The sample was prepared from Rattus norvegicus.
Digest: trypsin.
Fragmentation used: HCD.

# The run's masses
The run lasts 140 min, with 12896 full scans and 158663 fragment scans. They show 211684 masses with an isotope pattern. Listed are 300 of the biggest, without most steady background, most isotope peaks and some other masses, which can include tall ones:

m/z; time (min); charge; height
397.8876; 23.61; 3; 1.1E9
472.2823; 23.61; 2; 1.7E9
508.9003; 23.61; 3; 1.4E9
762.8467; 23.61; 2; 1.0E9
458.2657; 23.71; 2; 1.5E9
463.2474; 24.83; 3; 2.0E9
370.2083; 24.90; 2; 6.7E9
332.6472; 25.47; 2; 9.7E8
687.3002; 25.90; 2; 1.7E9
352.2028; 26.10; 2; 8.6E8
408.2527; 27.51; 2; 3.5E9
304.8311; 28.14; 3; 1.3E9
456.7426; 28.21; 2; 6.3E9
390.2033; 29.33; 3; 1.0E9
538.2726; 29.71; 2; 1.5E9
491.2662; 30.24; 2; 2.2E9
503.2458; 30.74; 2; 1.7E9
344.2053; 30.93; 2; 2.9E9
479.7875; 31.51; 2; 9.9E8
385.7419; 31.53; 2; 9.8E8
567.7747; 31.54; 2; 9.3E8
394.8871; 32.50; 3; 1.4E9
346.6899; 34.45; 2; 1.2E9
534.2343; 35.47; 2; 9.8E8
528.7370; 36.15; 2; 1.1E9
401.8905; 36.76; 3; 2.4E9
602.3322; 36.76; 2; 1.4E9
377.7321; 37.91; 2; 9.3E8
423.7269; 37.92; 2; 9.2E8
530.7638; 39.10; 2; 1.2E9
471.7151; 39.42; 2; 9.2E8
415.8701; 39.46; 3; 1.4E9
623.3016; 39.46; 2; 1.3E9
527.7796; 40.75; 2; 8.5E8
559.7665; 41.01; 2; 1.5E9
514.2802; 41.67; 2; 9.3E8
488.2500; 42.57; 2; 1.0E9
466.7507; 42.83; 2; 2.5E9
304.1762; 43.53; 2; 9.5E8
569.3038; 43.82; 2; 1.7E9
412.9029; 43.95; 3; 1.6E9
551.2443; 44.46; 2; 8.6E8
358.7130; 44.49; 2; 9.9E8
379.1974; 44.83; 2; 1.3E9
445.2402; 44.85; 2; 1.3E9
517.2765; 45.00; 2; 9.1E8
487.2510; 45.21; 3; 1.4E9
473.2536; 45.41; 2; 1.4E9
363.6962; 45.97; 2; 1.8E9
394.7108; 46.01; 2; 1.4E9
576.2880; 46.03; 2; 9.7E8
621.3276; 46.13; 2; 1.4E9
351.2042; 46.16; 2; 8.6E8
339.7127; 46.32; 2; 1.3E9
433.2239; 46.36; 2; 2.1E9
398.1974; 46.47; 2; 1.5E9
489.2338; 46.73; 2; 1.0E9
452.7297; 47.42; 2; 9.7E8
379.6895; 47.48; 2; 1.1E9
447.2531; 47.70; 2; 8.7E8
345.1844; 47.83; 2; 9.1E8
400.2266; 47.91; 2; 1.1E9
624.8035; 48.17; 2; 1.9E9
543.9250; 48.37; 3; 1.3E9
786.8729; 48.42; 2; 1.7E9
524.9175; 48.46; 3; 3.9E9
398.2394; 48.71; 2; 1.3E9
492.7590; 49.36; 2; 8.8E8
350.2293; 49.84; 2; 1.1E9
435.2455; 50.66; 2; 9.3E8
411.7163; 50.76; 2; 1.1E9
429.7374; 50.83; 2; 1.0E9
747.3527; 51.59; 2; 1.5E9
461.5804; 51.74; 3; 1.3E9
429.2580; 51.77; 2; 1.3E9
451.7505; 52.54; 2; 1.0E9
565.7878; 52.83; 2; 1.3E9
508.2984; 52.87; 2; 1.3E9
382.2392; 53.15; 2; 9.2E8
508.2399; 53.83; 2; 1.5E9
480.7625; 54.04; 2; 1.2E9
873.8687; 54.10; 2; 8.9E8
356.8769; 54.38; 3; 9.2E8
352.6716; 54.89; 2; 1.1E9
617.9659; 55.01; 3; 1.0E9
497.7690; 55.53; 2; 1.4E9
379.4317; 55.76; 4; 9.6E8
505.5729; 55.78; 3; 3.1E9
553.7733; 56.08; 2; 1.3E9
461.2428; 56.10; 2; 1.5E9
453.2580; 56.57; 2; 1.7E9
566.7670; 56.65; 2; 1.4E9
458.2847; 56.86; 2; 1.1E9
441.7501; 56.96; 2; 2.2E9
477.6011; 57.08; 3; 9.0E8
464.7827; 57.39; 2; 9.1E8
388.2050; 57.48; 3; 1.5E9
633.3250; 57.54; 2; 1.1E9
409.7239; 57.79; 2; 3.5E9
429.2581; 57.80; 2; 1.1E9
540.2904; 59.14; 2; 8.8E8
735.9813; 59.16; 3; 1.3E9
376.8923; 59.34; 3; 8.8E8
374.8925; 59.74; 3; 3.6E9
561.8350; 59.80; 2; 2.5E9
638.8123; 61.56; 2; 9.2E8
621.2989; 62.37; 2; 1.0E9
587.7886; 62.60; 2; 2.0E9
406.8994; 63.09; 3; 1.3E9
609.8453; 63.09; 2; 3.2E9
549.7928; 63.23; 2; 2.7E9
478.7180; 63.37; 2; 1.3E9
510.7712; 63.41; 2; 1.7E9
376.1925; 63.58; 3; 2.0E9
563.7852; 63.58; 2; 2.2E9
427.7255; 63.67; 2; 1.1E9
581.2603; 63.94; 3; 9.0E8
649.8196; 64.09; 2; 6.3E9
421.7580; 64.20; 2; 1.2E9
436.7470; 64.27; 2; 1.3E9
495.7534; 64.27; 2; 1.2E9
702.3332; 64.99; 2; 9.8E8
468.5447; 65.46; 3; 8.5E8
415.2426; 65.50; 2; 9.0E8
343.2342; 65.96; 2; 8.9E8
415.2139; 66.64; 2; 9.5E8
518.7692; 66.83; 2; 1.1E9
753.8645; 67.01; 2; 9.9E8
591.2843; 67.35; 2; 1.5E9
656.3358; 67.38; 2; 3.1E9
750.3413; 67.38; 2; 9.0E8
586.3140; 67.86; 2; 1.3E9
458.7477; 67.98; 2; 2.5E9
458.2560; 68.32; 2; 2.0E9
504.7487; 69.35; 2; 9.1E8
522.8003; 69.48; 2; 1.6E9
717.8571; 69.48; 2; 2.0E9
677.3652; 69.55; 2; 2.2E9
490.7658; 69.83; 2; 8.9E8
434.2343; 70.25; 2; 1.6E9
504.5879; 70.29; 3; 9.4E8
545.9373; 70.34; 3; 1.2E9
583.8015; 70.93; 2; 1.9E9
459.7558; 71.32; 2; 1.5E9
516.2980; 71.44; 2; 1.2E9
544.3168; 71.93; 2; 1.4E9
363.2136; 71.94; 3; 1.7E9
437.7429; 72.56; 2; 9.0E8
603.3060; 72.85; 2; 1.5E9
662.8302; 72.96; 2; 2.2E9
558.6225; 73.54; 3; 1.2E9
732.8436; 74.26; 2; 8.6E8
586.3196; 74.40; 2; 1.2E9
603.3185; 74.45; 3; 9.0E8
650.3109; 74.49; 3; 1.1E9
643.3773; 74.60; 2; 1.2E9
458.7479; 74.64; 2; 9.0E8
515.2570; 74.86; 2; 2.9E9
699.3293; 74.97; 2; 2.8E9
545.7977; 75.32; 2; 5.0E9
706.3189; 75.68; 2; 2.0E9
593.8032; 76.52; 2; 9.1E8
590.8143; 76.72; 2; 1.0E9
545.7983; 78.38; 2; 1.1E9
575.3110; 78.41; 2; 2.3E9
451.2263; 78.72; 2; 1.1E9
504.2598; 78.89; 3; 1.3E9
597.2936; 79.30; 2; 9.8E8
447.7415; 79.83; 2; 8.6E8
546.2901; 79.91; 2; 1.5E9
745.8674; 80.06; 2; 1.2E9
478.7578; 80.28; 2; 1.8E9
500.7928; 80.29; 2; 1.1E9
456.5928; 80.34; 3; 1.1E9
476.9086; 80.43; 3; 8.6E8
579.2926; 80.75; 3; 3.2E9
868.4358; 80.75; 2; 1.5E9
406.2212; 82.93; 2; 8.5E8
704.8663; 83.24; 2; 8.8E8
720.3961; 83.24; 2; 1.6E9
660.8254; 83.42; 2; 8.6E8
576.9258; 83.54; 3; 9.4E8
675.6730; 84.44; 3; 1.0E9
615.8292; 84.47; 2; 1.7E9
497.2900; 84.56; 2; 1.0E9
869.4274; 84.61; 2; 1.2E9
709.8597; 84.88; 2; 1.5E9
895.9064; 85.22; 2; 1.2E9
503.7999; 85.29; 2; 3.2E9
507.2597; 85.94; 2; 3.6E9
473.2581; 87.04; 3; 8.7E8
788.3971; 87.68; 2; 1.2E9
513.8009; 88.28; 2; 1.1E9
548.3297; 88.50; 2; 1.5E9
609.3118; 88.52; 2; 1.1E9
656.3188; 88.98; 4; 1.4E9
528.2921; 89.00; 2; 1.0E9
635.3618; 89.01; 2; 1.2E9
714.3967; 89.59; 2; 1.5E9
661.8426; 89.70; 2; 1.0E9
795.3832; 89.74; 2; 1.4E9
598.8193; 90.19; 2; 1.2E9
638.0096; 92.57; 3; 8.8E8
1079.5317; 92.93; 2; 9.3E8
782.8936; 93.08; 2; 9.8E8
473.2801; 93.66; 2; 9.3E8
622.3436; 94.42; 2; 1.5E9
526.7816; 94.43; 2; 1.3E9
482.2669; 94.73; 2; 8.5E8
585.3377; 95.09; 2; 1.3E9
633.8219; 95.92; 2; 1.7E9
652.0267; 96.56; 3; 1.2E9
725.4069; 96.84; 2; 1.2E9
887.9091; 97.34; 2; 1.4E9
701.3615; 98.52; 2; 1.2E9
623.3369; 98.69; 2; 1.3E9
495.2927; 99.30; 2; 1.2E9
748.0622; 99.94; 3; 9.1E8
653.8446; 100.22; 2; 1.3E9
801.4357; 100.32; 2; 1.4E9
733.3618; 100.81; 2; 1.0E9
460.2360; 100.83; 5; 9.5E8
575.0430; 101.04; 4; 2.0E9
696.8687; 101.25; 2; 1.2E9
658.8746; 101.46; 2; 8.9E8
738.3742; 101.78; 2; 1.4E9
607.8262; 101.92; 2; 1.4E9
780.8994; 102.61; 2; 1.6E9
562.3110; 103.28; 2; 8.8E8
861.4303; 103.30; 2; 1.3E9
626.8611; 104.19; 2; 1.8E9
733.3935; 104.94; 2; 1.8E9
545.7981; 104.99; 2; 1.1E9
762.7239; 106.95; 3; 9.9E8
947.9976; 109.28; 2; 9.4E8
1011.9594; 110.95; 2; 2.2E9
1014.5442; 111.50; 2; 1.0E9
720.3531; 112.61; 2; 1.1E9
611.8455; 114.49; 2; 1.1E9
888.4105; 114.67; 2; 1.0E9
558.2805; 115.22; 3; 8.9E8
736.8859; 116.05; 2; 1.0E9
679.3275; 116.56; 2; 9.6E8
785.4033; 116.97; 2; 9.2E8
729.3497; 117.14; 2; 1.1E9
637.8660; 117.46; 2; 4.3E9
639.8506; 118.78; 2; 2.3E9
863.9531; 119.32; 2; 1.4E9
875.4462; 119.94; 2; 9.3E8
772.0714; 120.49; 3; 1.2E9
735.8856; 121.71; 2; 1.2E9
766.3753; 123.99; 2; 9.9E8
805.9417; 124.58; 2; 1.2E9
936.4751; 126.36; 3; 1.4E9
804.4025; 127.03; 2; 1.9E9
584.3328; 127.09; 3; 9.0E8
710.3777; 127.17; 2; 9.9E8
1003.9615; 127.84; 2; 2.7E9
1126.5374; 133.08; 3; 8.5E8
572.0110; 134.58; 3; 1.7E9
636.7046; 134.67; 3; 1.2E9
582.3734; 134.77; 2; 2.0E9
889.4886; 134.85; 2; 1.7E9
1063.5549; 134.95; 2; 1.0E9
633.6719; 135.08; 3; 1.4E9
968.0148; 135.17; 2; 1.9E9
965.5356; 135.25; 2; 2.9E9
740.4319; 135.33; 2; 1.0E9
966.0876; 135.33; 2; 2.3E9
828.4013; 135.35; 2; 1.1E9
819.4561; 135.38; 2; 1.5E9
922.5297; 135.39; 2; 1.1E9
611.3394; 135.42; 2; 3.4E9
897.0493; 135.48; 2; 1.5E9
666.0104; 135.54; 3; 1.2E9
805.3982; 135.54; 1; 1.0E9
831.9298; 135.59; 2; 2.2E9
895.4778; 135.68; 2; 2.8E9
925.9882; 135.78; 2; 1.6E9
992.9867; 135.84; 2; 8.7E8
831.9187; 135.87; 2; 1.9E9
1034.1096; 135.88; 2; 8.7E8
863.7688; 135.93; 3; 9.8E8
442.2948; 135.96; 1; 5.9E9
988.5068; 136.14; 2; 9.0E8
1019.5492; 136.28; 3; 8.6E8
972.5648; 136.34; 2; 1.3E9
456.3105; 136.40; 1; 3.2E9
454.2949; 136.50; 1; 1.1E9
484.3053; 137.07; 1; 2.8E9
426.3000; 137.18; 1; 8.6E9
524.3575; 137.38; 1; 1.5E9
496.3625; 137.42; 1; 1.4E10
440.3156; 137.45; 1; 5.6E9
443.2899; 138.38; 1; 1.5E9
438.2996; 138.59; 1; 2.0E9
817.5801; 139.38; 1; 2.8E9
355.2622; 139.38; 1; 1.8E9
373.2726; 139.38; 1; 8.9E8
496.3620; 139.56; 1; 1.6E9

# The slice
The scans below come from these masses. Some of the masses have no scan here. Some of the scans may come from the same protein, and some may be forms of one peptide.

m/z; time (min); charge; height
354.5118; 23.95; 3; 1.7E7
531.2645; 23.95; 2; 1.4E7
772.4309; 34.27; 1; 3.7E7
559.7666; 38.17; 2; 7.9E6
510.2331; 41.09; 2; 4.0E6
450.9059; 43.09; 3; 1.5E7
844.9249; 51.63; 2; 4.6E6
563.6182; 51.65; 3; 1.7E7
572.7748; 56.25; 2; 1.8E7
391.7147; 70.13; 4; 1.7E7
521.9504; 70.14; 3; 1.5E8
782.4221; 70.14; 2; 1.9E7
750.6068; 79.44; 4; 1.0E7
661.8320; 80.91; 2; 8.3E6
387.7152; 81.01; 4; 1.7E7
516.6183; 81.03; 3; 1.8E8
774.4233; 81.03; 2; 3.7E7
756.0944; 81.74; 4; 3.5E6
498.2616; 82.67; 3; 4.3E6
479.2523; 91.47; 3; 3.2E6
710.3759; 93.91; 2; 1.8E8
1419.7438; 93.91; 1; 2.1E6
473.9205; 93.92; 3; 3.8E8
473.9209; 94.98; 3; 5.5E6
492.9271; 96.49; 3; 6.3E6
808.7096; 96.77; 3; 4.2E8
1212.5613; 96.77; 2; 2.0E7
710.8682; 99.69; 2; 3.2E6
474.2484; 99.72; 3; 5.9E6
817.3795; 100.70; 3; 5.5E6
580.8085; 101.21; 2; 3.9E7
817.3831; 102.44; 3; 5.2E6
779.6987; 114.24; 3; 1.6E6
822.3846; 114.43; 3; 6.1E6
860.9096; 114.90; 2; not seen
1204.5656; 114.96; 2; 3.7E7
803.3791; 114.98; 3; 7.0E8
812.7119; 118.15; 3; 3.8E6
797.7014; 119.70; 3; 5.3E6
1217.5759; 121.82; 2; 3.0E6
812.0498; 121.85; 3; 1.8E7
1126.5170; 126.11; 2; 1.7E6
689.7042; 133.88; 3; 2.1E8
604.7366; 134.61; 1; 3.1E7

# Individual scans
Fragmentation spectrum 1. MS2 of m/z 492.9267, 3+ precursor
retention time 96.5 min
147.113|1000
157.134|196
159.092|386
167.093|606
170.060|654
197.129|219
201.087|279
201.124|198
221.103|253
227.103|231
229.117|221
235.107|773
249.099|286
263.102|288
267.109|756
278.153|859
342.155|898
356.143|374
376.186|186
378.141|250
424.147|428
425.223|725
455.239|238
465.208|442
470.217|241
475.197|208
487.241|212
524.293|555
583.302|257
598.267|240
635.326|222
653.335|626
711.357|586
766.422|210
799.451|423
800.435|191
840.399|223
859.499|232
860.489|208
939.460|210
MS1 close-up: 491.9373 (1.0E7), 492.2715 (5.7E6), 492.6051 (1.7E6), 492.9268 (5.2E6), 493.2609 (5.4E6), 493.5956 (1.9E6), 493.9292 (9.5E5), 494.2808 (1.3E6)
Best candidate: IFH[Carbamidomethyl]QQLEVFMK (low, 40%); else [Carbamidomethyl]-IFHQQLEVFMK (very low, 30%); else another sequence or form (very low, 30%)
The fragments leave the site open.
Fragment matches (top candidate):
y1	147.113
y2	278.153
EVF internal	376.186
y3	425.223
b3	455.239
FH[Carbamidomethyl]Q internal	470.217
y4	524.293
b4	583.302
y5-H2O	635.326
y5	653.335
b5	711.357
y6	766.422

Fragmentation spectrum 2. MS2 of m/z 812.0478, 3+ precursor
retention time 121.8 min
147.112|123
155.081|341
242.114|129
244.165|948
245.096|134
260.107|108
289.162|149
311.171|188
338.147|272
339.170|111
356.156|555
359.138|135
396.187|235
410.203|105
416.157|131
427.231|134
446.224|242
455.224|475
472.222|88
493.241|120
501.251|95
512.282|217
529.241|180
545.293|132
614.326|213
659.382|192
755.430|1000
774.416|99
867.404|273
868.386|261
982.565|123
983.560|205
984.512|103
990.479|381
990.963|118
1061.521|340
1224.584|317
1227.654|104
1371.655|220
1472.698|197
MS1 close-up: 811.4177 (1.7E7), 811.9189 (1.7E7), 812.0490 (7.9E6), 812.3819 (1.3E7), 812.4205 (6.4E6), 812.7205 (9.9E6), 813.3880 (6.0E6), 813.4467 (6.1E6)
Best candidate: [Delta:H(2)C(2)]-AGSNVMQTFTFYASEDKLENR (fairly high, 90%)
Fragment matches:
b2	155.081
b3	242.114
y2	289.162
b4-H2O	338.147
b4	356.156
a5	427.231
b5	455.224
y5	659.382
y6	774.416
y8	990.479
y9	1061.521
y10	1224.584
y11	1371.655
y12	1472.698

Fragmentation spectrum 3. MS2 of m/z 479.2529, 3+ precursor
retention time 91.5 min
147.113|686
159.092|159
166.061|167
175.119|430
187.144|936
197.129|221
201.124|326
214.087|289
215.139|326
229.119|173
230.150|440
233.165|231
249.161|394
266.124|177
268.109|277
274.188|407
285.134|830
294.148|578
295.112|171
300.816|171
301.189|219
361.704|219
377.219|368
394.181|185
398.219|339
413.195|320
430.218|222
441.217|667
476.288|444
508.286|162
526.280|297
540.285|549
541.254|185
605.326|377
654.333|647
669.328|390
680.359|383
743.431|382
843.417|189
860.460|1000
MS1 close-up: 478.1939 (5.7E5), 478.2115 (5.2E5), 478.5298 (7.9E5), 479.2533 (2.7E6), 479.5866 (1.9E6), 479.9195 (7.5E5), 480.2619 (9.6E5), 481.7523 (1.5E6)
Best candidate: IFHQQLEVFM[Oxidation]K (high, 99%)
Fragment matches:
y1	147.113
y2-CH4SO	230.150
a2	233.165
y2	294.148
y3-CH4SO	377.219
HQQ internal	394.181
b3	398.219
FHQ internal	413.195
y3	441.217
y4-CH4SO	476.288
b4	526.280
y4	540.285
FHQQ internal	541.254
y5-CH4SO	605.326
b5	654.333
y5	669.328

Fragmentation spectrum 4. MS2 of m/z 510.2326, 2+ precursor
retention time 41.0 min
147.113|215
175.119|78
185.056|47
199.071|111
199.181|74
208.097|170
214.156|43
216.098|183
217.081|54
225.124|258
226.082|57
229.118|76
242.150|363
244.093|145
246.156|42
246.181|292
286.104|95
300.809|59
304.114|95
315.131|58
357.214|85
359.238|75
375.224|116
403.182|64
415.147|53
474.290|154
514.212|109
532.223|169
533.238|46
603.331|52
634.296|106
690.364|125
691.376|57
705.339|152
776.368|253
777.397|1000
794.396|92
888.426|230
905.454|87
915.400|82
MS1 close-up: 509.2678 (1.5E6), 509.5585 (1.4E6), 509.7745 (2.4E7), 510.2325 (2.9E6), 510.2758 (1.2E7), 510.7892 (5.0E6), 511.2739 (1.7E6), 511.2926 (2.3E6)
Best candidate: NEAAC[Carbamidomethyl]DIAR (high, 99%)
Fragment matches:
y1	175.119
a2	216.098
b2-H2O	226.082
b2	244.093
y2	246.156
b3	315.131
y3	359.238
y5	634.296
y6	705.339
y7	776.368

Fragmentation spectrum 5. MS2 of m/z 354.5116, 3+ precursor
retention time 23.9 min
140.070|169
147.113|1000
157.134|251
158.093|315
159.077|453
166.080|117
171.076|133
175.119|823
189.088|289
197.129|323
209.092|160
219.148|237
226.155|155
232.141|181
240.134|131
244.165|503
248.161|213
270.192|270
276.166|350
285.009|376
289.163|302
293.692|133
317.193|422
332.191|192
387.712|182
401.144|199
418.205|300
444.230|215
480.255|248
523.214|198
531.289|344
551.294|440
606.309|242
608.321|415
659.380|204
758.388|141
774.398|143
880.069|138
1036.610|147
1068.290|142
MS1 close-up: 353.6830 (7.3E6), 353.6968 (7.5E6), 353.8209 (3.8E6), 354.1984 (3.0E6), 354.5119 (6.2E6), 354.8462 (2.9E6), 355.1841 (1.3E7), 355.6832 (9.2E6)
Best candidate: ASEDKLENR (high, 99%)
Fragment matches:
y1-NH3	158.093
b2	159.077
y1	175.119
y2	289.163
y6(2+)	387.712
y3	418.205
y4	531.289
y5	659.380
y6	774.398

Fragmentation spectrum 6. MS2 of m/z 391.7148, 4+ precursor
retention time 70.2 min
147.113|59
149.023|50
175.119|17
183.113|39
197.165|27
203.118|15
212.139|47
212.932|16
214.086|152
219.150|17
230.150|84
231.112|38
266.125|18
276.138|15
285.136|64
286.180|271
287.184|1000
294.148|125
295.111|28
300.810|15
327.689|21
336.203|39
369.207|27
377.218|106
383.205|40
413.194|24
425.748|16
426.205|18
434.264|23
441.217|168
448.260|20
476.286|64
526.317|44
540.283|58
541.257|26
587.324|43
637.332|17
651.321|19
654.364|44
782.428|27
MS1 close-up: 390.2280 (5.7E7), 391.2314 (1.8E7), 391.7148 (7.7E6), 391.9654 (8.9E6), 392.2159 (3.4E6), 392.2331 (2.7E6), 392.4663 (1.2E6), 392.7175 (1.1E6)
Relative to scan 3, this peptide measures about 128.09 Da heavier. The peaks in common include scan 3's y1, y2, y3 and y4. Shifted by that mass: scan 3's b3 to 526.317 (b4 here), b4 to 654.364 (b5 here), b5 to 782.428 (b6 here).
Best candidate: KIFHQQLEVFM[Oxidation]K (high, 99%)
Fragment matches:
y1	147.113
y2-CH4SO	230.150
y2-H2O	276.138
y2	294.148
b5(2+)	327.689
y3-CH4SO	377.218
b6-NH3(2+)	383.205
FHQ internal	413.194
y3	441.217
b7(2+)	448.260
y4-CH4SO	476.286
b4	526.317
y4	540.283
y5-H2O	651.321
b5	654.364
b6	782.428

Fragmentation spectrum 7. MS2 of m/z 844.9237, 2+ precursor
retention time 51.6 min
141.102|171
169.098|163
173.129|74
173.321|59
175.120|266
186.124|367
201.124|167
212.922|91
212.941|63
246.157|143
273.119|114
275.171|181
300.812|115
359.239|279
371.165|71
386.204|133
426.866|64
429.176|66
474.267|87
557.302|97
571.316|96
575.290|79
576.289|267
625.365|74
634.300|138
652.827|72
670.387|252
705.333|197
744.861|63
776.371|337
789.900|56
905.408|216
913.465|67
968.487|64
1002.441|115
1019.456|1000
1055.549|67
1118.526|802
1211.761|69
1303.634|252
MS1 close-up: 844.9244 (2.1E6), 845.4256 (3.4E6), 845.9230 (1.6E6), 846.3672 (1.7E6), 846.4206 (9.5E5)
Against scan 4, this peptide measures about 669.38 Da heavier. Shared peaks include scan 4's y1, y2, y3, y5, y6 and y7. Moved by the same mass: that scan's b2 to 913.465 (b8 here).
Best candidate: ISGQK[Carbamidomethyl]VNEAAC[Carbamidomethyl]DIAR (fairly high, 90%)
Fragment matches:
a2	173.129
y1	175.120
b2	201.124
y2	246.157
SGQ internal	273.119
y3	359.239
b4	386.204
y4	474.267
b5	571.316
y5	634.300
b6	670.387
y6	705.333
y13(2+)	744.861
y7	776.371
y8	905.408
b8	913.465
y9-NH3	1002.441
y9	1019.456
b10	1055.549
y10	1118.526
y11	1303.634

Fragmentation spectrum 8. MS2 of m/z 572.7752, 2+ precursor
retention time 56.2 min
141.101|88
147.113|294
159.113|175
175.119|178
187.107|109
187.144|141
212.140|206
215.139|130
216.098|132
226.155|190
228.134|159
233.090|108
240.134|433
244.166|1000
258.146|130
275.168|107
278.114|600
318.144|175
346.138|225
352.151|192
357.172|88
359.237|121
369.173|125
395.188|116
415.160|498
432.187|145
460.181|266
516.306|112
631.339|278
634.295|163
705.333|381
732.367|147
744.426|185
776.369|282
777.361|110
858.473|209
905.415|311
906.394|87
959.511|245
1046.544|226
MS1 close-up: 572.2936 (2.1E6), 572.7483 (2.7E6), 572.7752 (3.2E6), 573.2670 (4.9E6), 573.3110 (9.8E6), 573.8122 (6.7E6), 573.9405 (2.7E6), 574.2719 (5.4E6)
Compared with scan 4, this peptide measures about 125.09 Da heavier. The peaks in common include scan 4's y1, y3, y5, y6 and y7. Moved by the same mass: scan 4's b2 to 369.173 (b3 here).
Best candidate: [Delta:H(2)C(2)]-VNEAAC[Carbamidomethyl]DIAR (fairly high, 85%); else another sequence or form (very low, 15%)
Fragment matches:
y1	175.119
a2	212.140
b2	240.134
b3-NH3	352.151
y3	359.237
b3	369.173
AC[Carbamidomethyl]DI internal	460.181
y5	634.295
y6	705.333
y7	776.369
y8	905.415

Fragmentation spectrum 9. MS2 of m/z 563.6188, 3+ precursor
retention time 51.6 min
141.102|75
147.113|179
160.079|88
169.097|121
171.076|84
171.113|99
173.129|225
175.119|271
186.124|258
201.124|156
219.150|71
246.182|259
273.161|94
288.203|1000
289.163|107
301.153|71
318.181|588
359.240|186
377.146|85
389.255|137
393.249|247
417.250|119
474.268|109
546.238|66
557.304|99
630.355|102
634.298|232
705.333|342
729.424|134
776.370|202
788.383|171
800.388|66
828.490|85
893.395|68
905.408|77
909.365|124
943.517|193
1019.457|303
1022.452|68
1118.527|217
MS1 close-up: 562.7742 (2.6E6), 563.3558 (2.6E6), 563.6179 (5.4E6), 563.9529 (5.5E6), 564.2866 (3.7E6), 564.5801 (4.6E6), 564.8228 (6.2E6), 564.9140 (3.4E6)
The same neutral mass as scan 7, in a different charge state and at about the same time. Recurring here: that scan's y3, y4, y5, y6, y7, y8, y9 and y10.
Best candidate: ISGQK[Carbamidomethyl]VNEAAC[Carbamidomethyl]DIAR (medium, 65%); else [Carbamidomethyl]-ISGQKVNEAAC[Carbamidomethyl]DIAR (very low, 5%); else another sequence or form (very low, 30%)
The fragments leave the site open.
Fragment matches (top candidate):
a2	173.129
y1	175.119
b2	201.124
y3	359.240
y4	474.268
y5	634.298
y6	705.333
y7	776.370
y14(2+)	788.383
y8	905.408
y9	1019.457
y10	1118.527

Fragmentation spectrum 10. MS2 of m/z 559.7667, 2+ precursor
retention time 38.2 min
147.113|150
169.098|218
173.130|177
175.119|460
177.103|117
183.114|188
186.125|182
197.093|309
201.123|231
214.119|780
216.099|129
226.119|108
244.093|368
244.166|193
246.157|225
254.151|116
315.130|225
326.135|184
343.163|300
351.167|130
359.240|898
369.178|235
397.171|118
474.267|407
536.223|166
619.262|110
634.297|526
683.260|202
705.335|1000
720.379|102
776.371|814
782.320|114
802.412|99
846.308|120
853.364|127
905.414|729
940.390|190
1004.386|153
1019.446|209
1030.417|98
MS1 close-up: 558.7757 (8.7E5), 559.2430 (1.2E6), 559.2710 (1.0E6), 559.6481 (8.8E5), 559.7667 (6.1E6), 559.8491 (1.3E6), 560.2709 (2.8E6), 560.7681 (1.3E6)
Relative to scan 8, this peptide measures about 26.02 Da lighter. Recurring here: scan 8's y1, y3, y5, y6, y7 and y8. Moved by the same mass: scan 8's b2 to 214.119, b3 to 343.163.
Best candidate: VNEAAC[Carbamidomethyl]DIAR (high, 99%)
Fragment matches:
y1	175.119
a2	186.125
b2-NH3	197.093
b2	214.119
NE-CO internal	216.099
NE internal	244.093
y2	246.157
NEA internal	315.130
b3-NH3	326.135
b3	343.163
y3	359.240
b4-NH3	397.171
y4	474.267
y5	634.297
y6	705.335
y7	776.371
y8	905.414

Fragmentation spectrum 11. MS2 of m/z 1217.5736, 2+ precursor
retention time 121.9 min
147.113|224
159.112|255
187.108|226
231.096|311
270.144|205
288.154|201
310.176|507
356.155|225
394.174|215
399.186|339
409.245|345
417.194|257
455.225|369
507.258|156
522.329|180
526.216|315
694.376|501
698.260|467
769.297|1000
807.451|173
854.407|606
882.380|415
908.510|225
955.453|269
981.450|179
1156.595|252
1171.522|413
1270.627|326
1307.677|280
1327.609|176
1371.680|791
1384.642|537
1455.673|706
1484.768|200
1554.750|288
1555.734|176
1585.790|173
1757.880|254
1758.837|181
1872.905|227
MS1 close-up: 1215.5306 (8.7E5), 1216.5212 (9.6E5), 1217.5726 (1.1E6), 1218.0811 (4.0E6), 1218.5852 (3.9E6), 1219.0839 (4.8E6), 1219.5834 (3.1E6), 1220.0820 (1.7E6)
Best candidate: [Delta:H(2)C(2)]-AGSNVMQTFTFYASEDKLENR (very low, 25%); else another sequence or form (medium, 75%)
Fragment matches:
b4	356.155
b5	455.225
y16-H2O(2+)	981.450
y11	1371.680
y12-NH3	1455.673

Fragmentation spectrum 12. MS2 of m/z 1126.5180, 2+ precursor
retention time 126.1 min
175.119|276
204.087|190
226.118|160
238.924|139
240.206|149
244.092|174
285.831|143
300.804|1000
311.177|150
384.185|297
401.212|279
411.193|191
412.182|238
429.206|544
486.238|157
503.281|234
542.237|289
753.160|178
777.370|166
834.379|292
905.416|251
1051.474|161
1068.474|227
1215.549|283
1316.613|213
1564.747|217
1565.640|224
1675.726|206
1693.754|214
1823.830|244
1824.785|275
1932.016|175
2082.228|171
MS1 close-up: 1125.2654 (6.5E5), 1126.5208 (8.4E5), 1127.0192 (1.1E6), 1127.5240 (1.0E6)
Best candidate: AGSNVMQTFTFYASEDKLEN (fairly high, 90%)
Fragment matches:
y2-H2O	244.092
a5	401.212
b5-H2O	411.193
b5-NH3	412.182
b5	429.206
y4	503.281
b6-H2O	542.237
y7	834.379
y8	905.416
y9-NH3	1051.474
y9	1068.474
y10	1215.549
y11	1316.613
y13	1564.747
y14-NH3	1675.726
y15	1823.830

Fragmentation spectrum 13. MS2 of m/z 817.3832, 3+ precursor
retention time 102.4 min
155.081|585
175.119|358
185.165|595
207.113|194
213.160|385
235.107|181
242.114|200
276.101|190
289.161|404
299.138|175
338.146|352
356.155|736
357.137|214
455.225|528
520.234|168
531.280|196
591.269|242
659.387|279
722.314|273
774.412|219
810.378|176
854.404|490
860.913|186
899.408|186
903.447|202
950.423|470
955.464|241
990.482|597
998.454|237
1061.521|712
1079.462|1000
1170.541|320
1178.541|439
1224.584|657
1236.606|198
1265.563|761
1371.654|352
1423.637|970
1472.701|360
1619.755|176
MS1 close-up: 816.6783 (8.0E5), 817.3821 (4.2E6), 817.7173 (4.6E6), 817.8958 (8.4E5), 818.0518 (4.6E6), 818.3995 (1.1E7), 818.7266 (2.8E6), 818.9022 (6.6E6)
Against scan 2, this peptide measures about 16.01 Da heavier. Shared peaks include that scan's y2, y5, y6, y8, y9, y10, y11 and y12.
Best candidate: [Delta:H(2)C(2)]-AGSNVM[Oxidation]QTFTFYASEDKLENR (fairly high, 90%)
Fragment matches:
b2	155.081
y1	175.119
YA-CO internal	207.113
YA internal	235.107
b3	242.114
M[Oxidation]Q internal	276.101
y2	289.161
b4-H2O	338.146
b4	356.155
b5	455.225
y4	531.280
y5	659.387
y6	774.412
y13(2+)	810.378
y14(2+)	860.913
y7	903.447
y8	990.482
y16(2+)	998.454
y9	1061.521
y10	1224.584
y11	1371.654
y12	1472.701
y13	1619.755

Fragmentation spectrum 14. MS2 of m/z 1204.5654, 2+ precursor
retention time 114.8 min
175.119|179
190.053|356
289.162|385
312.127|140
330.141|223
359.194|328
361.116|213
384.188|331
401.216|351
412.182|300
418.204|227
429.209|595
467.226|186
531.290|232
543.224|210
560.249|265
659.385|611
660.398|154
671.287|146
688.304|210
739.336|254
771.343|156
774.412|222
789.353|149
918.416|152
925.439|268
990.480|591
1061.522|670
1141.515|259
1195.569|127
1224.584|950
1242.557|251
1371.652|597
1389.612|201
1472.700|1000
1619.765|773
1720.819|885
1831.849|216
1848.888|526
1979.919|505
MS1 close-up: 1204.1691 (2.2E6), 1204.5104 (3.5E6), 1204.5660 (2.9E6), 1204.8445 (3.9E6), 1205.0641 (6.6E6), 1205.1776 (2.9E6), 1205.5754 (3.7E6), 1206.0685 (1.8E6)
Against scan 2, the neutral mass is about 26.01 Da lighter. The peaks in common include scan 2's y2, y5, y6, y8, y9, y10, y11 and y12. Moved by the same mass: scan 2's b5 to 429.209.
Best candidate: AGSNVMQTFTFYASEDKLENR (high, 99%)
Fragment matches:
y1	175.119
y2	289.162
b4-H2O	312.127
b4	330.141
a5	401.216
b5-NH3	412.182
y3	418.204
b5	429.209
y4	531.290
b6-NH3	543.224
b6	560.249
y5	659.385
b7-NH3	671.287
b7	688.304
b8-H2O	771.343
y6	774.412
b8	789.353
b9-H2O	918.416
y8	990.480
y9	1061.522
y10	1224.584
y11	1371.652
y12	1472.700
y13	1619.765
y14	1720.819
y15-NH3	1831.849
y15	1848.888
y16	1979.919

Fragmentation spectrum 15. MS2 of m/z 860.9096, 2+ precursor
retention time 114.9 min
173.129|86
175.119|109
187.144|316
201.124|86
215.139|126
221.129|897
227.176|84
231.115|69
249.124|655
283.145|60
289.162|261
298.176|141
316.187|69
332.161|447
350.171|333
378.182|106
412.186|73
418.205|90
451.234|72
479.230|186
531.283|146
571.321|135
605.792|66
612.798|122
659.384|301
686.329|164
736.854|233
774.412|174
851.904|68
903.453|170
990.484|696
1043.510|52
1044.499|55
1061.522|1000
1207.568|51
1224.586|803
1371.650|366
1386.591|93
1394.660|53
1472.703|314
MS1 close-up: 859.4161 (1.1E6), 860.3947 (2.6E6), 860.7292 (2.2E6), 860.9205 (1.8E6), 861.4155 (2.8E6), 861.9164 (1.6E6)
Against scan 5, this peptide measures about 659.29 Da heavier. Recurring here: scan 5's y1, y2, y3, y4, y5 and y6.
Best candidate: TFTFYASEDKLENR (high, 99%)
Fragment matches:
y1	175.119
a2	221.129
b2-H2O	231.115
b2	249.124
y2	289.162
b3-H2O	332.161
b3	350.171
TFY internal	412.186
y3	418.205
b4-H2O	479.230
y4	531.283
y10(2+)	612.798
y5	659.384
y11(2+)	686.329
y12(2+)	736.854
y6	774.412
parent-H2O(2+)	851.904
y7	903.453
y8	990.484
y9-H2O	1043.510
y9-NH3	1044.499
y9	1061.522
y10-NH3	1207.568
y10	1224.586
y11	1371.650
y12	1472.703

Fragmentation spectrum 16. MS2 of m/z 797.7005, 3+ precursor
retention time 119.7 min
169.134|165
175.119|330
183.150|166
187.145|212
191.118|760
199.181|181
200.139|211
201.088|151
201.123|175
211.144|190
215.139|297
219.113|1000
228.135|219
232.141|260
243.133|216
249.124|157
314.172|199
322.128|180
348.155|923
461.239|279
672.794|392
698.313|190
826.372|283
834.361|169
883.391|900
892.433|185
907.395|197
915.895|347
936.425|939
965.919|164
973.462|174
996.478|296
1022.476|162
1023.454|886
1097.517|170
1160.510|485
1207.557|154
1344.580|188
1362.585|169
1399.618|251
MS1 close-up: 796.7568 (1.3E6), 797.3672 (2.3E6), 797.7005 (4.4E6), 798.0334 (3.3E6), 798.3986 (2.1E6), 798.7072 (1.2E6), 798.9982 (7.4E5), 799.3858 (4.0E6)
Best candidate: AGSNVMQTFTFYASEDKLEN[Ammonia-loss]R (very low, 35%); else another sequence or form (medium, 65%)
Fragment matches:
y1	175.119
y4-NH3(2+)	249.124
b9	936.425
y8	973.462
y17-H2O(2+)	1022.476
y10	1207.557

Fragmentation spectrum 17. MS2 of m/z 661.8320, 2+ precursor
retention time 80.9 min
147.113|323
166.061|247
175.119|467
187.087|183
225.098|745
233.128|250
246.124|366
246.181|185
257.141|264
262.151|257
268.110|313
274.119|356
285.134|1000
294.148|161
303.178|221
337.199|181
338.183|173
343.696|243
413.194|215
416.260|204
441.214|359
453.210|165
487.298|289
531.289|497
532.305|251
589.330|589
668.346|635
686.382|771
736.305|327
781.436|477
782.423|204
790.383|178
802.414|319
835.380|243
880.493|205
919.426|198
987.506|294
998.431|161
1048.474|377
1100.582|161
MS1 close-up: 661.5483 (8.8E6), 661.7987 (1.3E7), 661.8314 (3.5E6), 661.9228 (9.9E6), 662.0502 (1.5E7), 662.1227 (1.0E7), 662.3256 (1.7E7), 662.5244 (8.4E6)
Compared with scan 3, this peptide measures about 113.09 Da lighter. Shared peaks include that scan's y1, y2 and y3. Shifted by that mass: that scan's b3 to 285.134 (b2 here), b4 to 413.194 (b3 here).
Best candidate: FHQQLEVFM[Oxidation]K (high, 99%)
Fragment matches:
y1	147.113
a2	257.141
b2	285.134
y2	294.148
b3	413.194
y3	441.214

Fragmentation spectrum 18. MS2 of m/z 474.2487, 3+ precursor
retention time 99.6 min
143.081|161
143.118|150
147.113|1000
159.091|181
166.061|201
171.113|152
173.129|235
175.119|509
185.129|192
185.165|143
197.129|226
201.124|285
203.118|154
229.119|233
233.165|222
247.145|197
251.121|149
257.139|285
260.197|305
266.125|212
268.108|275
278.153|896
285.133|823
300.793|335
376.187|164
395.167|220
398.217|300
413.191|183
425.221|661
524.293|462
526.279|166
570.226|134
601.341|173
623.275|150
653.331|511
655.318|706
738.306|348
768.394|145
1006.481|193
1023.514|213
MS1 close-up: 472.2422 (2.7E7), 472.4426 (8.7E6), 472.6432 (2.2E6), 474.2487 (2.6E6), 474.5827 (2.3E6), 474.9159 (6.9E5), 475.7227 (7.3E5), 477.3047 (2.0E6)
Compared with scan 3, the neutral mass is about 15.01 Da lighter. Shared peaks include scan 3's b3, b4 and y1.
Best candidate: IFHQQ[Deamidated]LEVFMK (fairly high, 95%); else IFHQ[Deamidated]QLEVFMK (very low, 5%)
The fragments leave the site open.
Fragment matches (top candidate):
y1	147.113
EV-CO internal	201.124
EV internal	229.119
a2	233.165
VF internal	247.145
FH-CO internal	257.139
HQ internal	266.125
y2	278.153
FH internal	285.133
b6-NH3(2+)	376.187
HQQ[Deamidated] internal	395.167
b3	398.217
FHQ internal	413.191
y3	425.221
y4	524.293
b4	526.279
y5	653.331
b5	655.318
y8-NH3	1006.481
y8	1023.514

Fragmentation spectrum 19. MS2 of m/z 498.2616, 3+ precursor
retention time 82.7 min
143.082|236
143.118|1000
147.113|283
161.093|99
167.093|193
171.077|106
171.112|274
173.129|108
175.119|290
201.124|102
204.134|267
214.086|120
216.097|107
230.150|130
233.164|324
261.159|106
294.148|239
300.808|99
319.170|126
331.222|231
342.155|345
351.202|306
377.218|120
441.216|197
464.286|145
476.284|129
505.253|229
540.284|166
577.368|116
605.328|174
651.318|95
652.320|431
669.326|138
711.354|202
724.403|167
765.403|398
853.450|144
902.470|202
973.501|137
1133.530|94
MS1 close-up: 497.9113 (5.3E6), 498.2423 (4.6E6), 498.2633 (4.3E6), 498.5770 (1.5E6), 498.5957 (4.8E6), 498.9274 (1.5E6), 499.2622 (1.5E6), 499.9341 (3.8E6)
Compared with scan 3, this peptide measures about 57.03 Da heavier. Shared peaks include that scan's y1, y2, y3, y4 and y5. Moved by the same mass: that scan's b5 to 711.354.
Best candidate: IFH[Carbamidomethyl]QQLEVFM[Oxidation]K (low, 55%); else [Carbamidomethyl]-IFHQQLEVFM[Oxidation]K (very low, 15%); else another sequence or form (very low, 30%)
The fragments leave the site open.
Fragment matches (top candidate):
y1	147.113
y2-CH4SO	230.150
a2	233.164
b2	261.159
y2	294.148
y3-CH4SO	377.218
y3	441.216
y4-CH4SO	476.284
y4	540.284
y5-CH4SO	605.328
y5-H2O	651.318
y5	669.326
b5	711.354

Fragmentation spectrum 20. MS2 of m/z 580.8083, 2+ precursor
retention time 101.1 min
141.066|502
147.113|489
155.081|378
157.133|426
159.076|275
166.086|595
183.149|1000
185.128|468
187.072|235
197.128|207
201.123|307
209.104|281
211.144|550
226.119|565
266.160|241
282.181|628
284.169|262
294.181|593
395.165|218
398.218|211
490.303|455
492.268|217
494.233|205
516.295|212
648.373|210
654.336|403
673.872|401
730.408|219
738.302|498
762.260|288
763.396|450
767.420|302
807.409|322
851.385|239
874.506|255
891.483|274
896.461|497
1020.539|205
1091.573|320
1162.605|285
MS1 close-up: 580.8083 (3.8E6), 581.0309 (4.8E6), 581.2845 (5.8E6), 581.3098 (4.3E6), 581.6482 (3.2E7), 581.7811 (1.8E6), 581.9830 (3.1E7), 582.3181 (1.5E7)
Compared with scan 3, this peptide measures about 275.13 Da lighter. Recurring here: that scan's b3 and b5. Shifted by that mass: scan 3's y3 to 166.086 (y1 here).
Best candidate: IFHQQLEVF (high, 99%)
Fragment matches:
y1	166.086
b3	398.218
b5	654.336
y6	763.396
b6	767.420
b7	896.461

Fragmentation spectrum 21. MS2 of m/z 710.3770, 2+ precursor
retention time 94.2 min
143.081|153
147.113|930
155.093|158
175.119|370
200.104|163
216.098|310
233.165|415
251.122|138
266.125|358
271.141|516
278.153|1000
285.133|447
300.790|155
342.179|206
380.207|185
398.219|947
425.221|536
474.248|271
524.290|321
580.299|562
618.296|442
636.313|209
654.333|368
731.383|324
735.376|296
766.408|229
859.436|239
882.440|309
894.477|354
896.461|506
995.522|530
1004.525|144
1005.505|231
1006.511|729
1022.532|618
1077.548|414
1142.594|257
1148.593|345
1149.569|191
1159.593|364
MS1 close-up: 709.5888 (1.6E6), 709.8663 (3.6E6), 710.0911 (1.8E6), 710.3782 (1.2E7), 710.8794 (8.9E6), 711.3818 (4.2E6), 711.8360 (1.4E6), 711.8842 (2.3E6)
Relative to scan 18, the neutral mass is about 0.98 Da lighter. Shared peaks include scan 18's b3, y1, y2, y3 and y4. Shifted by that mass: that scan's b5 to 654.333, y8 to 1022.532.
Best candidate: IFHQQLEVFMK (high, 99%)
Fragment matches:
y1	147.113
a2	233.165
HQ internal	266.125
y2	278.153
FH internal	285.133
b3-H2O	380.207
b3	398.219
y3	425.221
y4	524.290
y9(2+)	580.299
b5	654.333
y6	766.408
y7	894.477
b7	896.461
b8	995.522
y8-H2O	1004.525
y8-NH3	1005.505
y8	1022.532
b9	1142.594
y9	1159.593

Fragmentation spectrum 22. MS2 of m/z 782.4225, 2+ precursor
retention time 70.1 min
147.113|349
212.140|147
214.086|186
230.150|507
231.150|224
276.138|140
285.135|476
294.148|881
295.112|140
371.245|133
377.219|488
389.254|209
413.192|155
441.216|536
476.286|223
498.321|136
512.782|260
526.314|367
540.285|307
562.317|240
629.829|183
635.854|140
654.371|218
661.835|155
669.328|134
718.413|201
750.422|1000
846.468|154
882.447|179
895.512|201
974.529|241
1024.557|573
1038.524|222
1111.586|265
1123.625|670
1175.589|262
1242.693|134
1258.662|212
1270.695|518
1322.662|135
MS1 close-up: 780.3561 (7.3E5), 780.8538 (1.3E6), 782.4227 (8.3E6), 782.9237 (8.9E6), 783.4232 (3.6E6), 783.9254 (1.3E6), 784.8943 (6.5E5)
Same neutral mass as scan 6, at another charge and at about the same time. The peaks in common include scan 6's b4, b5, y1, y2, y3 and y4.
Best candidate: KIFHQQLEVFM[Oxidation]K (high, 99%)
Fragment matches:
y1	147.113
y2-CH4SO	230.150
y2-H2O	276.138
FH internal	285.135
y2	294.148
FM[Oxidation] internal	295.112
b3-H2O	371.245
y3-CH4SO	377.219
b3	389.254
FHQ internal	413.192
y3	441.216
y4-CH4SO	476.286
a4	498.321
b8(2+)	512.782
b4	526.314
y4	540.285
b9(2+)	562.317
y10-CH4SO(2+)	629.829
b10(2+)	635.854
b5	654.371
y10(2+)	661.835
y5	669.328
y6-CH4SO	718.413
parent-CH4SO(2+)	750.422
y7-CH4SO	846.468
b7	895.512
y8-CH4SO	974.529
b8	1024.557
y8	1038.524
y9-CH4SO	1111.586
b9	1123.625
y9	1175.589
a10	1242.693
y10-CH4SO	1258.662
b10	1270.695
y10	1322.662

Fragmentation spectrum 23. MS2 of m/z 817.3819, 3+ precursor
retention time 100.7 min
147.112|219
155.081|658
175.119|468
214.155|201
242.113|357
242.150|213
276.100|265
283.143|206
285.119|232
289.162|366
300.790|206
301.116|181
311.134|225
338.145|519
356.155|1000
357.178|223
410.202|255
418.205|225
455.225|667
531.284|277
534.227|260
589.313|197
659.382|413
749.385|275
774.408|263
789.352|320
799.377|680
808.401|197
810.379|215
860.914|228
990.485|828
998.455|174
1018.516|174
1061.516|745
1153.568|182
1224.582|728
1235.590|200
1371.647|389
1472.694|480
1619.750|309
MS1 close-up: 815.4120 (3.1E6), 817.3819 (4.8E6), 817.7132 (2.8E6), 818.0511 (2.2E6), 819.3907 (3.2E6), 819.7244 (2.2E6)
Same precursor as scan 13, but 2 min earlier. Shared peaks include that scan's y9, y10, y11, y12, y13, y13(2+), y14(2+) and y16(2+).
Best candidate: [Delta:H(2)C(2)]-AGSNVM[Oxidation]QTFTFYASEDKLENR (fairly high, 90%)
Fragment matches:
b2	155.081
y1	175.119
b3	242.113
M[Oxidation]Q internal	276.100
y2	289.162
b4-H2O	338.145
b4	356.155
LEN internal	357.178
y3	418.205
b5	455.225
y4	531.284
y5	659.382
y6	774.408
y13(2+)	810.379
y14(2+)	860.914
y8	990.485
y16(2+)	998.455
y9	1061.516
y10	1224.582
y11	1371.647
y12	1472.694
y13	1619.750

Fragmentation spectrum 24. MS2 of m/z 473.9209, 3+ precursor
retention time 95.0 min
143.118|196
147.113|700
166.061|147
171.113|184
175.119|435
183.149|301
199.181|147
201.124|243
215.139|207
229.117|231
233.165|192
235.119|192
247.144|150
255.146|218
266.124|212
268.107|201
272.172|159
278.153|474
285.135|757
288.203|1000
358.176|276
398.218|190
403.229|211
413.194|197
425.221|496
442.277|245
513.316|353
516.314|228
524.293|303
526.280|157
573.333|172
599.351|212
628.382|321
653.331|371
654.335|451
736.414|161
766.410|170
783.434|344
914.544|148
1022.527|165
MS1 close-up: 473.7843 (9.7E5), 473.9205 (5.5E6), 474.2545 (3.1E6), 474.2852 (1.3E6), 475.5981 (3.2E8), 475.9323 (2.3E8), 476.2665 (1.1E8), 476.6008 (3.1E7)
The same neutral mass as scan 21, at another charge. Recurring here: that scan's b3, b5, y1, y2, y3, y4, y6 and y8.
Best candidate: IFHQQLEVFMK (high, 99%)
Fragment matches:
y1	147.113
a2	233.165
y2	278.153
b3	398.218
FHQ internal	413.194
y3	425.221
y4	524.293
b4	526.280
y5	653.331
b5	654.335
y6	766.410
y8	1022.527

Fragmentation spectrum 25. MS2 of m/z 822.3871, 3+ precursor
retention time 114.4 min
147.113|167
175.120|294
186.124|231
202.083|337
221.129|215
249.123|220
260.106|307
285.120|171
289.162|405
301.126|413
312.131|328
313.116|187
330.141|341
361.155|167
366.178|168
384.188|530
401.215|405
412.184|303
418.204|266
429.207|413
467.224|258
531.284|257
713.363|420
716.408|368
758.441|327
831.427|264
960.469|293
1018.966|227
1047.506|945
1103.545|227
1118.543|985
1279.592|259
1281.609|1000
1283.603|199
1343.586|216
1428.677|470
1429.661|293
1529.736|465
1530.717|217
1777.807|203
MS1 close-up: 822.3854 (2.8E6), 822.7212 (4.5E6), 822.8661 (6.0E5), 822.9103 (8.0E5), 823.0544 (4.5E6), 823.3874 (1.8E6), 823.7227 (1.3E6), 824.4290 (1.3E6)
Against scan 14, this peptide measures about 57.02 Da heavier. Shared peaks include scan 14's b4, b5, y1, y2, y3 and y4. Moved by the same mass: scan 14's y5 to 716.408, y6 to 831.427, y8 to 1047.506, y9 to 1118.543, y10 to 1281.609.
Best candidate: AGSNVMQTFTFYASEDK[Carbamidomethyl]LENR (fairly high, 90%)
Fragment matches:
y1	175.120
SN internal	202.083
TF-CO internal	221.129
TF internal	249.123
MQ internal	260.106
y2	289.162
b4-H2O	312.131
b4-NH3	313.116
b4	330.141
MQT internal	361.155
a5	401.215
b5-NH3	412.184
y3	418.204
b5	429.207
y4	531.284
y5	716.408
y6	831.427
y7	960.469
y16(2+)	1018.966
y8	1047.506
y9	1118.543
y10	1281.609
y11	1428.677
y12	1529.736
y14	1777.807

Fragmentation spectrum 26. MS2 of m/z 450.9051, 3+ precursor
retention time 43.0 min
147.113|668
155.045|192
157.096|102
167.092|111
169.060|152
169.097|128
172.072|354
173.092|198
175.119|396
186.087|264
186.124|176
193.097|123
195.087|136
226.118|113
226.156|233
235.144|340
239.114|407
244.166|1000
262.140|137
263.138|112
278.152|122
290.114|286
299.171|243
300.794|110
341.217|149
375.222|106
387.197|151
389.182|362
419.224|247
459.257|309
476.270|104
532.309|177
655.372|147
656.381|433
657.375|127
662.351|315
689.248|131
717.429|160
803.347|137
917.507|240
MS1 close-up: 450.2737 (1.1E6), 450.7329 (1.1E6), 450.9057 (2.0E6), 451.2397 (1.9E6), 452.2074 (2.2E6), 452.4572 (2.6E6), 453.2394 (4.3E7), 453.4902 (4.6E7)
Best candidate: GNYVAEK[Carbamidomethyl]ISGQK (medium, 75%); else another sequence or form (very low, 25%)
Fragment matches:
y1	147.113
b2-NH3	155.045
b2	172.072
y4	419.224
y8(2+)	459.257
y5	532.309
y6	717.429
y8	917.507

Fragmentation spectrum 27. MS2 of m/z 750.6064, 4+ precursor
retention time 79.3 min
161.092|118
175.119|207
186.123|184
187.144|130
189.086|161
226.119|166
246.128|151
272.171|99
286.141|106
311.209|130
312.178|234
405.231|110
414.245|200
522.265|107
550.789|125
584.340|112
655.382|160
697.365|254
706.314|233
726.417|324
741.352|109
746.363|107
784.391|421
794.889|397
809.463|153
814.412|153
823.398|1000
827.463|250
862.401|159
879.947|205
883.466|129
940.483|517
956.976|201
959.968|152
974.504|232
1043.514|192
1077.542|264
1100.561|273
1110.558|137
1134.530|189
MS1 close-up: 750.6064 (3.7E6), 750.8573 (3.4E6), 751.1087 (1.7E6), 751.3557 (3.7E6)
Best candidate: TSGKPIAATM[Oxidation]C[Carbamidomethyl]IGPEGDLHGVSP[Oxidation]GEC[Carbamidomethyl]AVR (very low, 30%); else another sequence or form (medium, 70%)
Fragment matches:
a2	161.092
y1	175.119
b2	189.086
GDL internal	286.141
b9-H2O(2+)	405.231
b6	584.340
b7	655.382
b8	726.417
b9-H2O	809.463
b9	827.463
b10	974.504
b11	1134.530

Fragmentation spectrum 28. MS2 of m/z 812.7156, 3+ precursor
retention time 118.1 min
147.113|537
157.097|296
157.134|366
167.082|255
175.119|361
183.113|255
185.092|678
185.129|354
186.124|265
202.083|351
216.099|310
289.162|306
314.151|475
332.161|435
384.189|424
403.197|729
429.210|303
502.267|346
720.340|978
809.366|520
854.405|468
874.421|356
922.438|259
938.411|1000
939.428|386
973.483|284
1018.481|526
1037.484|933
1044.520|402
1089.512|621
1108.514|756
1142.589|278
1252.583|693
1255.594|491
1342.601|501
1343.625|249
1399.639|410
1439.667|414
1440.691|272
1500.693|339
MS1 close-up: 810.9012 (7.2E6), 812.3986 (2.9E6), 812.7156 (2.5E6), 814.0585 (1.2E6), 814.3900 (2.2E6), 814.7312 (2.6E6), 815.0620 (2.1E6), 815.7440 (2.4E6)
Best candidate: AGSNVMQTFTFYAS[Formyl]EDKLENR (very low, 35%); else another sequence or form (medium, 65%)
Fragment matches:
y1	175.119
b3	216.099
y2	289.162
b5	429.210
y8	1018.481
b10	1037.484
y9	1089.512
y10	1252.583
y11	1399.639
y12	1500.693

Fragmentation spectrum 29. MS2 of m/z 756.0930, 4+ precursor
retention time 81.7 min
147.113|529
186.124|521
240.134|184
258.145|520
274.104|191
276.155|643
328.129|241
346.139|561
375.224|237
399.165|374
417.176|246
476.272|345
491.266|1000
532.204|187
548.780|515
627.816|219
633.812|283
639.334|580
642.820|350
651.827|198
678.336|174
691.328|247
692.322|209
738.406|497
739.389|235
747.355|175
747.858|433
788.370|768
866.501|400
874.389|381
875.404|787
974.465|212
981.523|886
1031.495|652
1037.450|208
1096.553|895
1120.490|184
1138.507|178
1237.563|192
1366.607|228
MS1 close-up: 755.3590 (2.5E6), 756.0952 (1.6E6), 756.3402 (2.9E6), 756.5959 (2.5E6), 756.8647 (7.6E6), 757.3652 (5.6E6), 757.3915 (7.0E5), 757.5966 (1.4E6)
Best candidate: TSGKPIAATM[Oxidation]C[Carbamidomethyl]IGPEGDLHGVSPGEC[Carbamidomethyl]AVR and a calcium ion in place of two protons (+37.947 Da), position not fixed by the fragments (very low, 35%); else another sequence or form (medium, 65%)
Fragment matches:
y6	691.328
y7	788.370
y8	875.404
y9	974.465
y10	1031.495

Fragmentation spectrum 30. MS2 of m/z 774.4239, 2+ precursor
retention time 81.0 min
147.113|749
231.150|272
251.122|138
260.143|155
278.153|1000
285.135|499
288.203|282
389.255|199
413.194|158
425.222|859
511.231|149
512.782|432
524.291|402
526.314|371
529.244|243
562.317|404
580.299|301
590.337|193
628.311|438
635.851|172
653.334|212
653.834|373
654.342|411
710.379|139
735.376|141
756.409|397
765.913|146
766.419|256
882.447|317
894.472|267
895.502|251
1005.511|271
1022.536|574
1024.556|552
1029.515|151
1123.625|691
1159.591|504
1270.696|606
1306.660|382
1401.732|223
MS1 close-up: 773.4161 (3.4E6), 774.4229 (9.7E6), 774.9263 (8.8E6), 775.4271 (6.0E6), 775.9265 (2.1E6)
Compared with scan 6, this peptide measures about 16.00 Da lighter. Shared peaks include that scan's b4 and y1. Shifted by that mass: that scan's y2 to 278.153, y3 to 425.222, y4 to 524.291.
Best candidate: KIFHQQLEVFMK (high, 99%)
Fragment matches:
y1	147.113
y2-H2O	260.143
y2	278.153
FH internal	285.135
b3	389.255
FHQ internal	413.194
y3	425.222
b8(2+)	512.782
y4	524.291
b4	526.314
b9(2+)	562.317
y9(2+)	580.299
b10(2+)	635.851
y5	653.334
y10(2+)	653.834
y11(2+)	710.379
parent-NH3(2+)	765.913
y6	766.419
y7	894.472
y8-NH3	1005.511
y8	1022.536
b8	1024.556
b9	1123.625
y9	1159.591
b10	1270.696
y10	1306.660
b11	1401.732

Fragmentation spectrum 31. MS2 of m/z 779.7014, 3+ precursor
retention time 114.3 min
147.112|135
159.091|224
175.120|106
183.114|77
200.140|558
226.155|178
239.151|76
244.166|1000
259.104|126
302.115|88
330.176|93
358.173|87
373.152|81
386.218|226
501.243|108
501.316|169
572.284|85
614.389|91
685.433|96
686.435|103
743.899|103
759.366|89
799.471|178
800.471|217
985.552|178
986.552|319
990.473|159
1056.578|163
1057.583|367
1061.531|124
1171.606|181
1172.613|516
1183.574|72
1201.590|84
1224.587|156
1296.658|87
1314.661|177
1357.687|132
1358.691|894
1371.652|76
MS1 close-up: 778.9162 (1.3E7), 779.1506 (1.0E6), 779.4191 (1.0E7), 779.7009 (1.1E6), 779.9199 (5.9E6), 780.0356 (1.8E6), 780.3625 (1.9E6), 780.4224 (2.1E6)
Against scan 14, this peptide measures about 71.03 Da lighter. The peaks in common include scan 14's y1, y8, y9, y10 and y11. Shifted by that mass: scan 14's b4 to 259.104 (b3 here), b5 to 358.173 (b4 here).
Best candidate: GSNVMQTFTFYASEDKLENR (fairly high, 90%)
Fragment matches:
y1	175.120
b3	259.104
a4	330.176
b4	358.173
y8	990.473
y9	1061.531
y10	1224.587
y11	1371.652

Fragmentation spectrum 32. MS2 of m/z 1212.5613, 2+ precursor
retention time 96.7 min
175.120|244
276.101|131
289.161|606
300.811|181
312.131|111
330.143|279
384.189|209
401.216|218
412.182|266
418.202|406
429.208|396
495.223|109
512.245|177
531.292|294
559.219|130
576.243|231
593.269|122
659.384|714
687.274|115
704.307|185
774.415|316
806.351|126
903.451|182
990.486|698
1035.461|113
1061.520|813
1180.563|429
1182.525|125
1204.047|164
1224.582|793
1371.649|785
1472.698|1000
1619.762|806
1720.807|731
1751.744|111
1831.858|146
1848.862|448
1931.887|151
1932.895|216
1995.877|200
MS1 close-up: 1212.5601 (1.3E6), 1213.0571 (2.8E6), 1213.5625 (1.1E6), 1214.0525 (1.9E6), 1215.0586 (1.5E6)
Relative to scan 14, the neutral mass is about 15.99 Da heavier. Shared peaks include scan 14's y8, y9, y10, y11, y12, y13, y14 and y15. Moved by the same mass: that scan's b6 to 576.243, b7 to 704.307, y16 to 1995.877.
Best candidate: AGSNVM[Oxidation]QTFTFYASEDKLENR (high, 99%)
Fragment matches:
y1	175.120
M[Oxidation]Q internal	276.101
y2	289.161
b4-H2O	312.131
b4	330.143
a5	401.216
b5-NH3	412.182
y3	418.202
b5	429.208
b6-CH4SO	512.245
y4	531.292
b6-NH3	559.219
b6	576.243
y5	659.384
b7-NH3	687.274
b7	704.307
y6	774.415
y7	903.451
y8	990.486
b10-H2O	1035.461
y9	1061.520
parent-CH4SO(2+)	1180.563
b11-H2O	1182.525
parent-NH3(2+)	1204.047
y10	1224.582
y11	1371.649
y12	1472.698
y13	1619.762
y14	1720.807
y15-NH3	1831.858
y15	1848.862
y16	1995.877

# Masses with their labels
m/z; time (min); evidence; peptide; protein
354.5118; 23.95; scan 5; ASEDKLENR; Bhmt
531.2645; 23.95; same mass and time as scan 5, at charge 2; ASEDKLENR; Bhmt
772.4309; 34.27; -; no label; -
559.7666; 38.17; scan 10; VNEAAC[Carbamidomethyl]DIAR; Bhmt
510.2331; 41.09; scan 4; NEAAC[Carbamidomethyl]DIAR; Bhmt
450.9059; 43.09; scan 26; GNYVAEK[Carbamidomethyl]ISGQK (uncertain); Bhmt, if the peptide is right
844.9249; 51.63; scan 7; ISGQK[Carbamidomethyl]VNEAAC[Carbamidomethyl]DIAR; Bhmt
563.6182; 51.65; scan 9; ISGQK[Carbamidomethyl]VNEAAC[Carbamidomethyl]DIAR (uncertain); Bhmt, if the peptide is right
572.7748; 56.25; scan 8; [Delta:H(2)C(2)]-VNEAAC[Carbamidomethyl]DIAR; Bhmt
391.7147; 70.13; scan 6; KIFHQQLEVFM[Oxidation]K; Bhmt
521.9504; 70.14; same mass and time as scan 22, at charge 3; KIFHQQLEVFM[Oxidation]K; Bhmt
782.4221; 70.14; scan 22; KIFHQQLEVFM[Oxidation]K; Bhmt
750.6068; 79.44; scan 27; TSGKPIAATM[Oxidation]C[Carbamidomethyl]IGPEGDLHGVSP[Oxidation]GEC[Carbamidomethyl]AVR (only a guess); Bhmt, if the peptide is right
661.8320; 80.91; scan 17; FHQQLEVFM[Oxidation]K; Bhmt
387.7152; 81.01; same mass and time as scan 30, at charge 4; KIFHQQLEVFMK; Bhmt
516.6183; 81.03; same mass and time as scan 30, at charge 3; KIFHQQLEVFMK; Bhmt
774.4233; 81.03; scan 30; KIFHQQLEVFMK; Bhmt
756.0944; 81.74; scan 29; TSGKPIAATM[Oxidation]C[Carbamidomethyl]IGPEGDLHGVSPGEC[Carbamidomethyl]AVR with a calcium ion in place of two protons (+37.947 Da) (unlocalised) (only a guess); Bhmt, if the peptide is right
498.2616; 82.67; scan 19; IFH[Carbamidomethyl]QQLEVFM[Oxidation]K (uncertain); Bhmt, if the peptide is right
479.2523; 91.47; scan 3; IFHQQLEVFM[Oxidation]K; Bhmt
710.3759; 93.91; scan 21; IFHQQLEVFMK; Bhmt
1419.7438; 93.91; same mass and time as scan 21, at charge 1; IFHQQLEVFMK; Bhmt
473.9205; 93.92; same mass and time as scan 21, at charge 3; IFHQQLEVFMK; Bhmt
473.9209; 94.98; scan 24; IFHQQLEVFMK; Bhmt
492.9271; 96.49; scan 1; IFH[Carbamidomethyl]QQLEVFMK (only a guess); Bhmt, if the peptide is right
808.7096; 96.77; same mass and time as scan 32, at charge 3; AGSNVM[Oxidation]QTFTFYASEDKLENR; Bhmt
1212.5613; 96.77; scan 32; AGSNVM[Oxidation]QTFTFYASEDKLENR; Bhmt
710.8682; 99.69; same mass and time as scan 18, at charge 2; IFHQQ[Deamidated]LEVFMK (site uncertain); Bhmt
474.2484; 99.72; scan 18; IFHQQ[Deamidated]LEVFMK (site uncertain); Bhmt
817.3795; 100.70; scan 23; [Delta:H(2)C(2)]-AGSNVM[Oxidation]QTFTFYASEDKLENR; Bhmt
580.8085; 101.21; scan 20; IFHQQLEVF; Bhmt
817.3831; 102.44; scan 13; [Delta:H(2)C(2)]-AGSNVM[Oxidation]QTFTFYASEDKLENR; Bhmt
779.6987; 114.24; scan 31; GSNVMQTFTFYASEDKLENR; Bhmt
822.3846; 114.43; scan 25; AGSNVMQTFTFYASEDK[Carbamidomethyl]LENR; Bhmt
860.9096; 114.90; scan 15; TFTFYASEDKLENR; Bhmt
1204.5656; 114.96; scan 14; AGSNVMQTFTFYASEDKLENR; Bhmt
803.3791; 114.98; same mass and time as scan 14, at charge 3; AGSNVMQTFTFYASEDKLENR; Bhmt
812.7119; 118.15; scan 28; AGSNVMQTFTFYAS[Formyl]EDKLENR (only a guess); Bhmt, if the peptide is right
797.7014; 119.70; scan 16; AGSNVMQTFTFYASEDKLEN[Ammonia-loss]R (only a guess); Bhmt, if the peptide is right
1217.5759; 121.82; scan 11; [Delta:H(2)C(2)]-AGSNVMQTFTFYASEDKLENR (only a guess); Bhmt, if the peptide is right
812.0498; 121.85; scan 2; [Delta:H(2)C(2)]-AGSNVMQTFTFYASEDKLENR; Bhmt
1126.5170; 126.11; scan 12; AGSNVMQTFTFYASEDKLEN; Bhmt
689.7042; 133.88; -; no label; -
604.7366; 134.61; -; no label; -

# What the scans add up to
- Scans 2, 3, 4, 5, 6, 7, 8, 10, 12, 13, 14, 15, 17, 18, 20, 21, 22, 23, 24, 25, 30, 31 and 32: 12 peptides of Betaine--homocysteine S-methyltransferase 1 (Bhmt, O09171). These scans cover residues 66-86, 94-108 and 139-150 of its 407 residues. Scans 1, 9, 11, 16, 19, 26, 27, 28 and 29 may belong here too.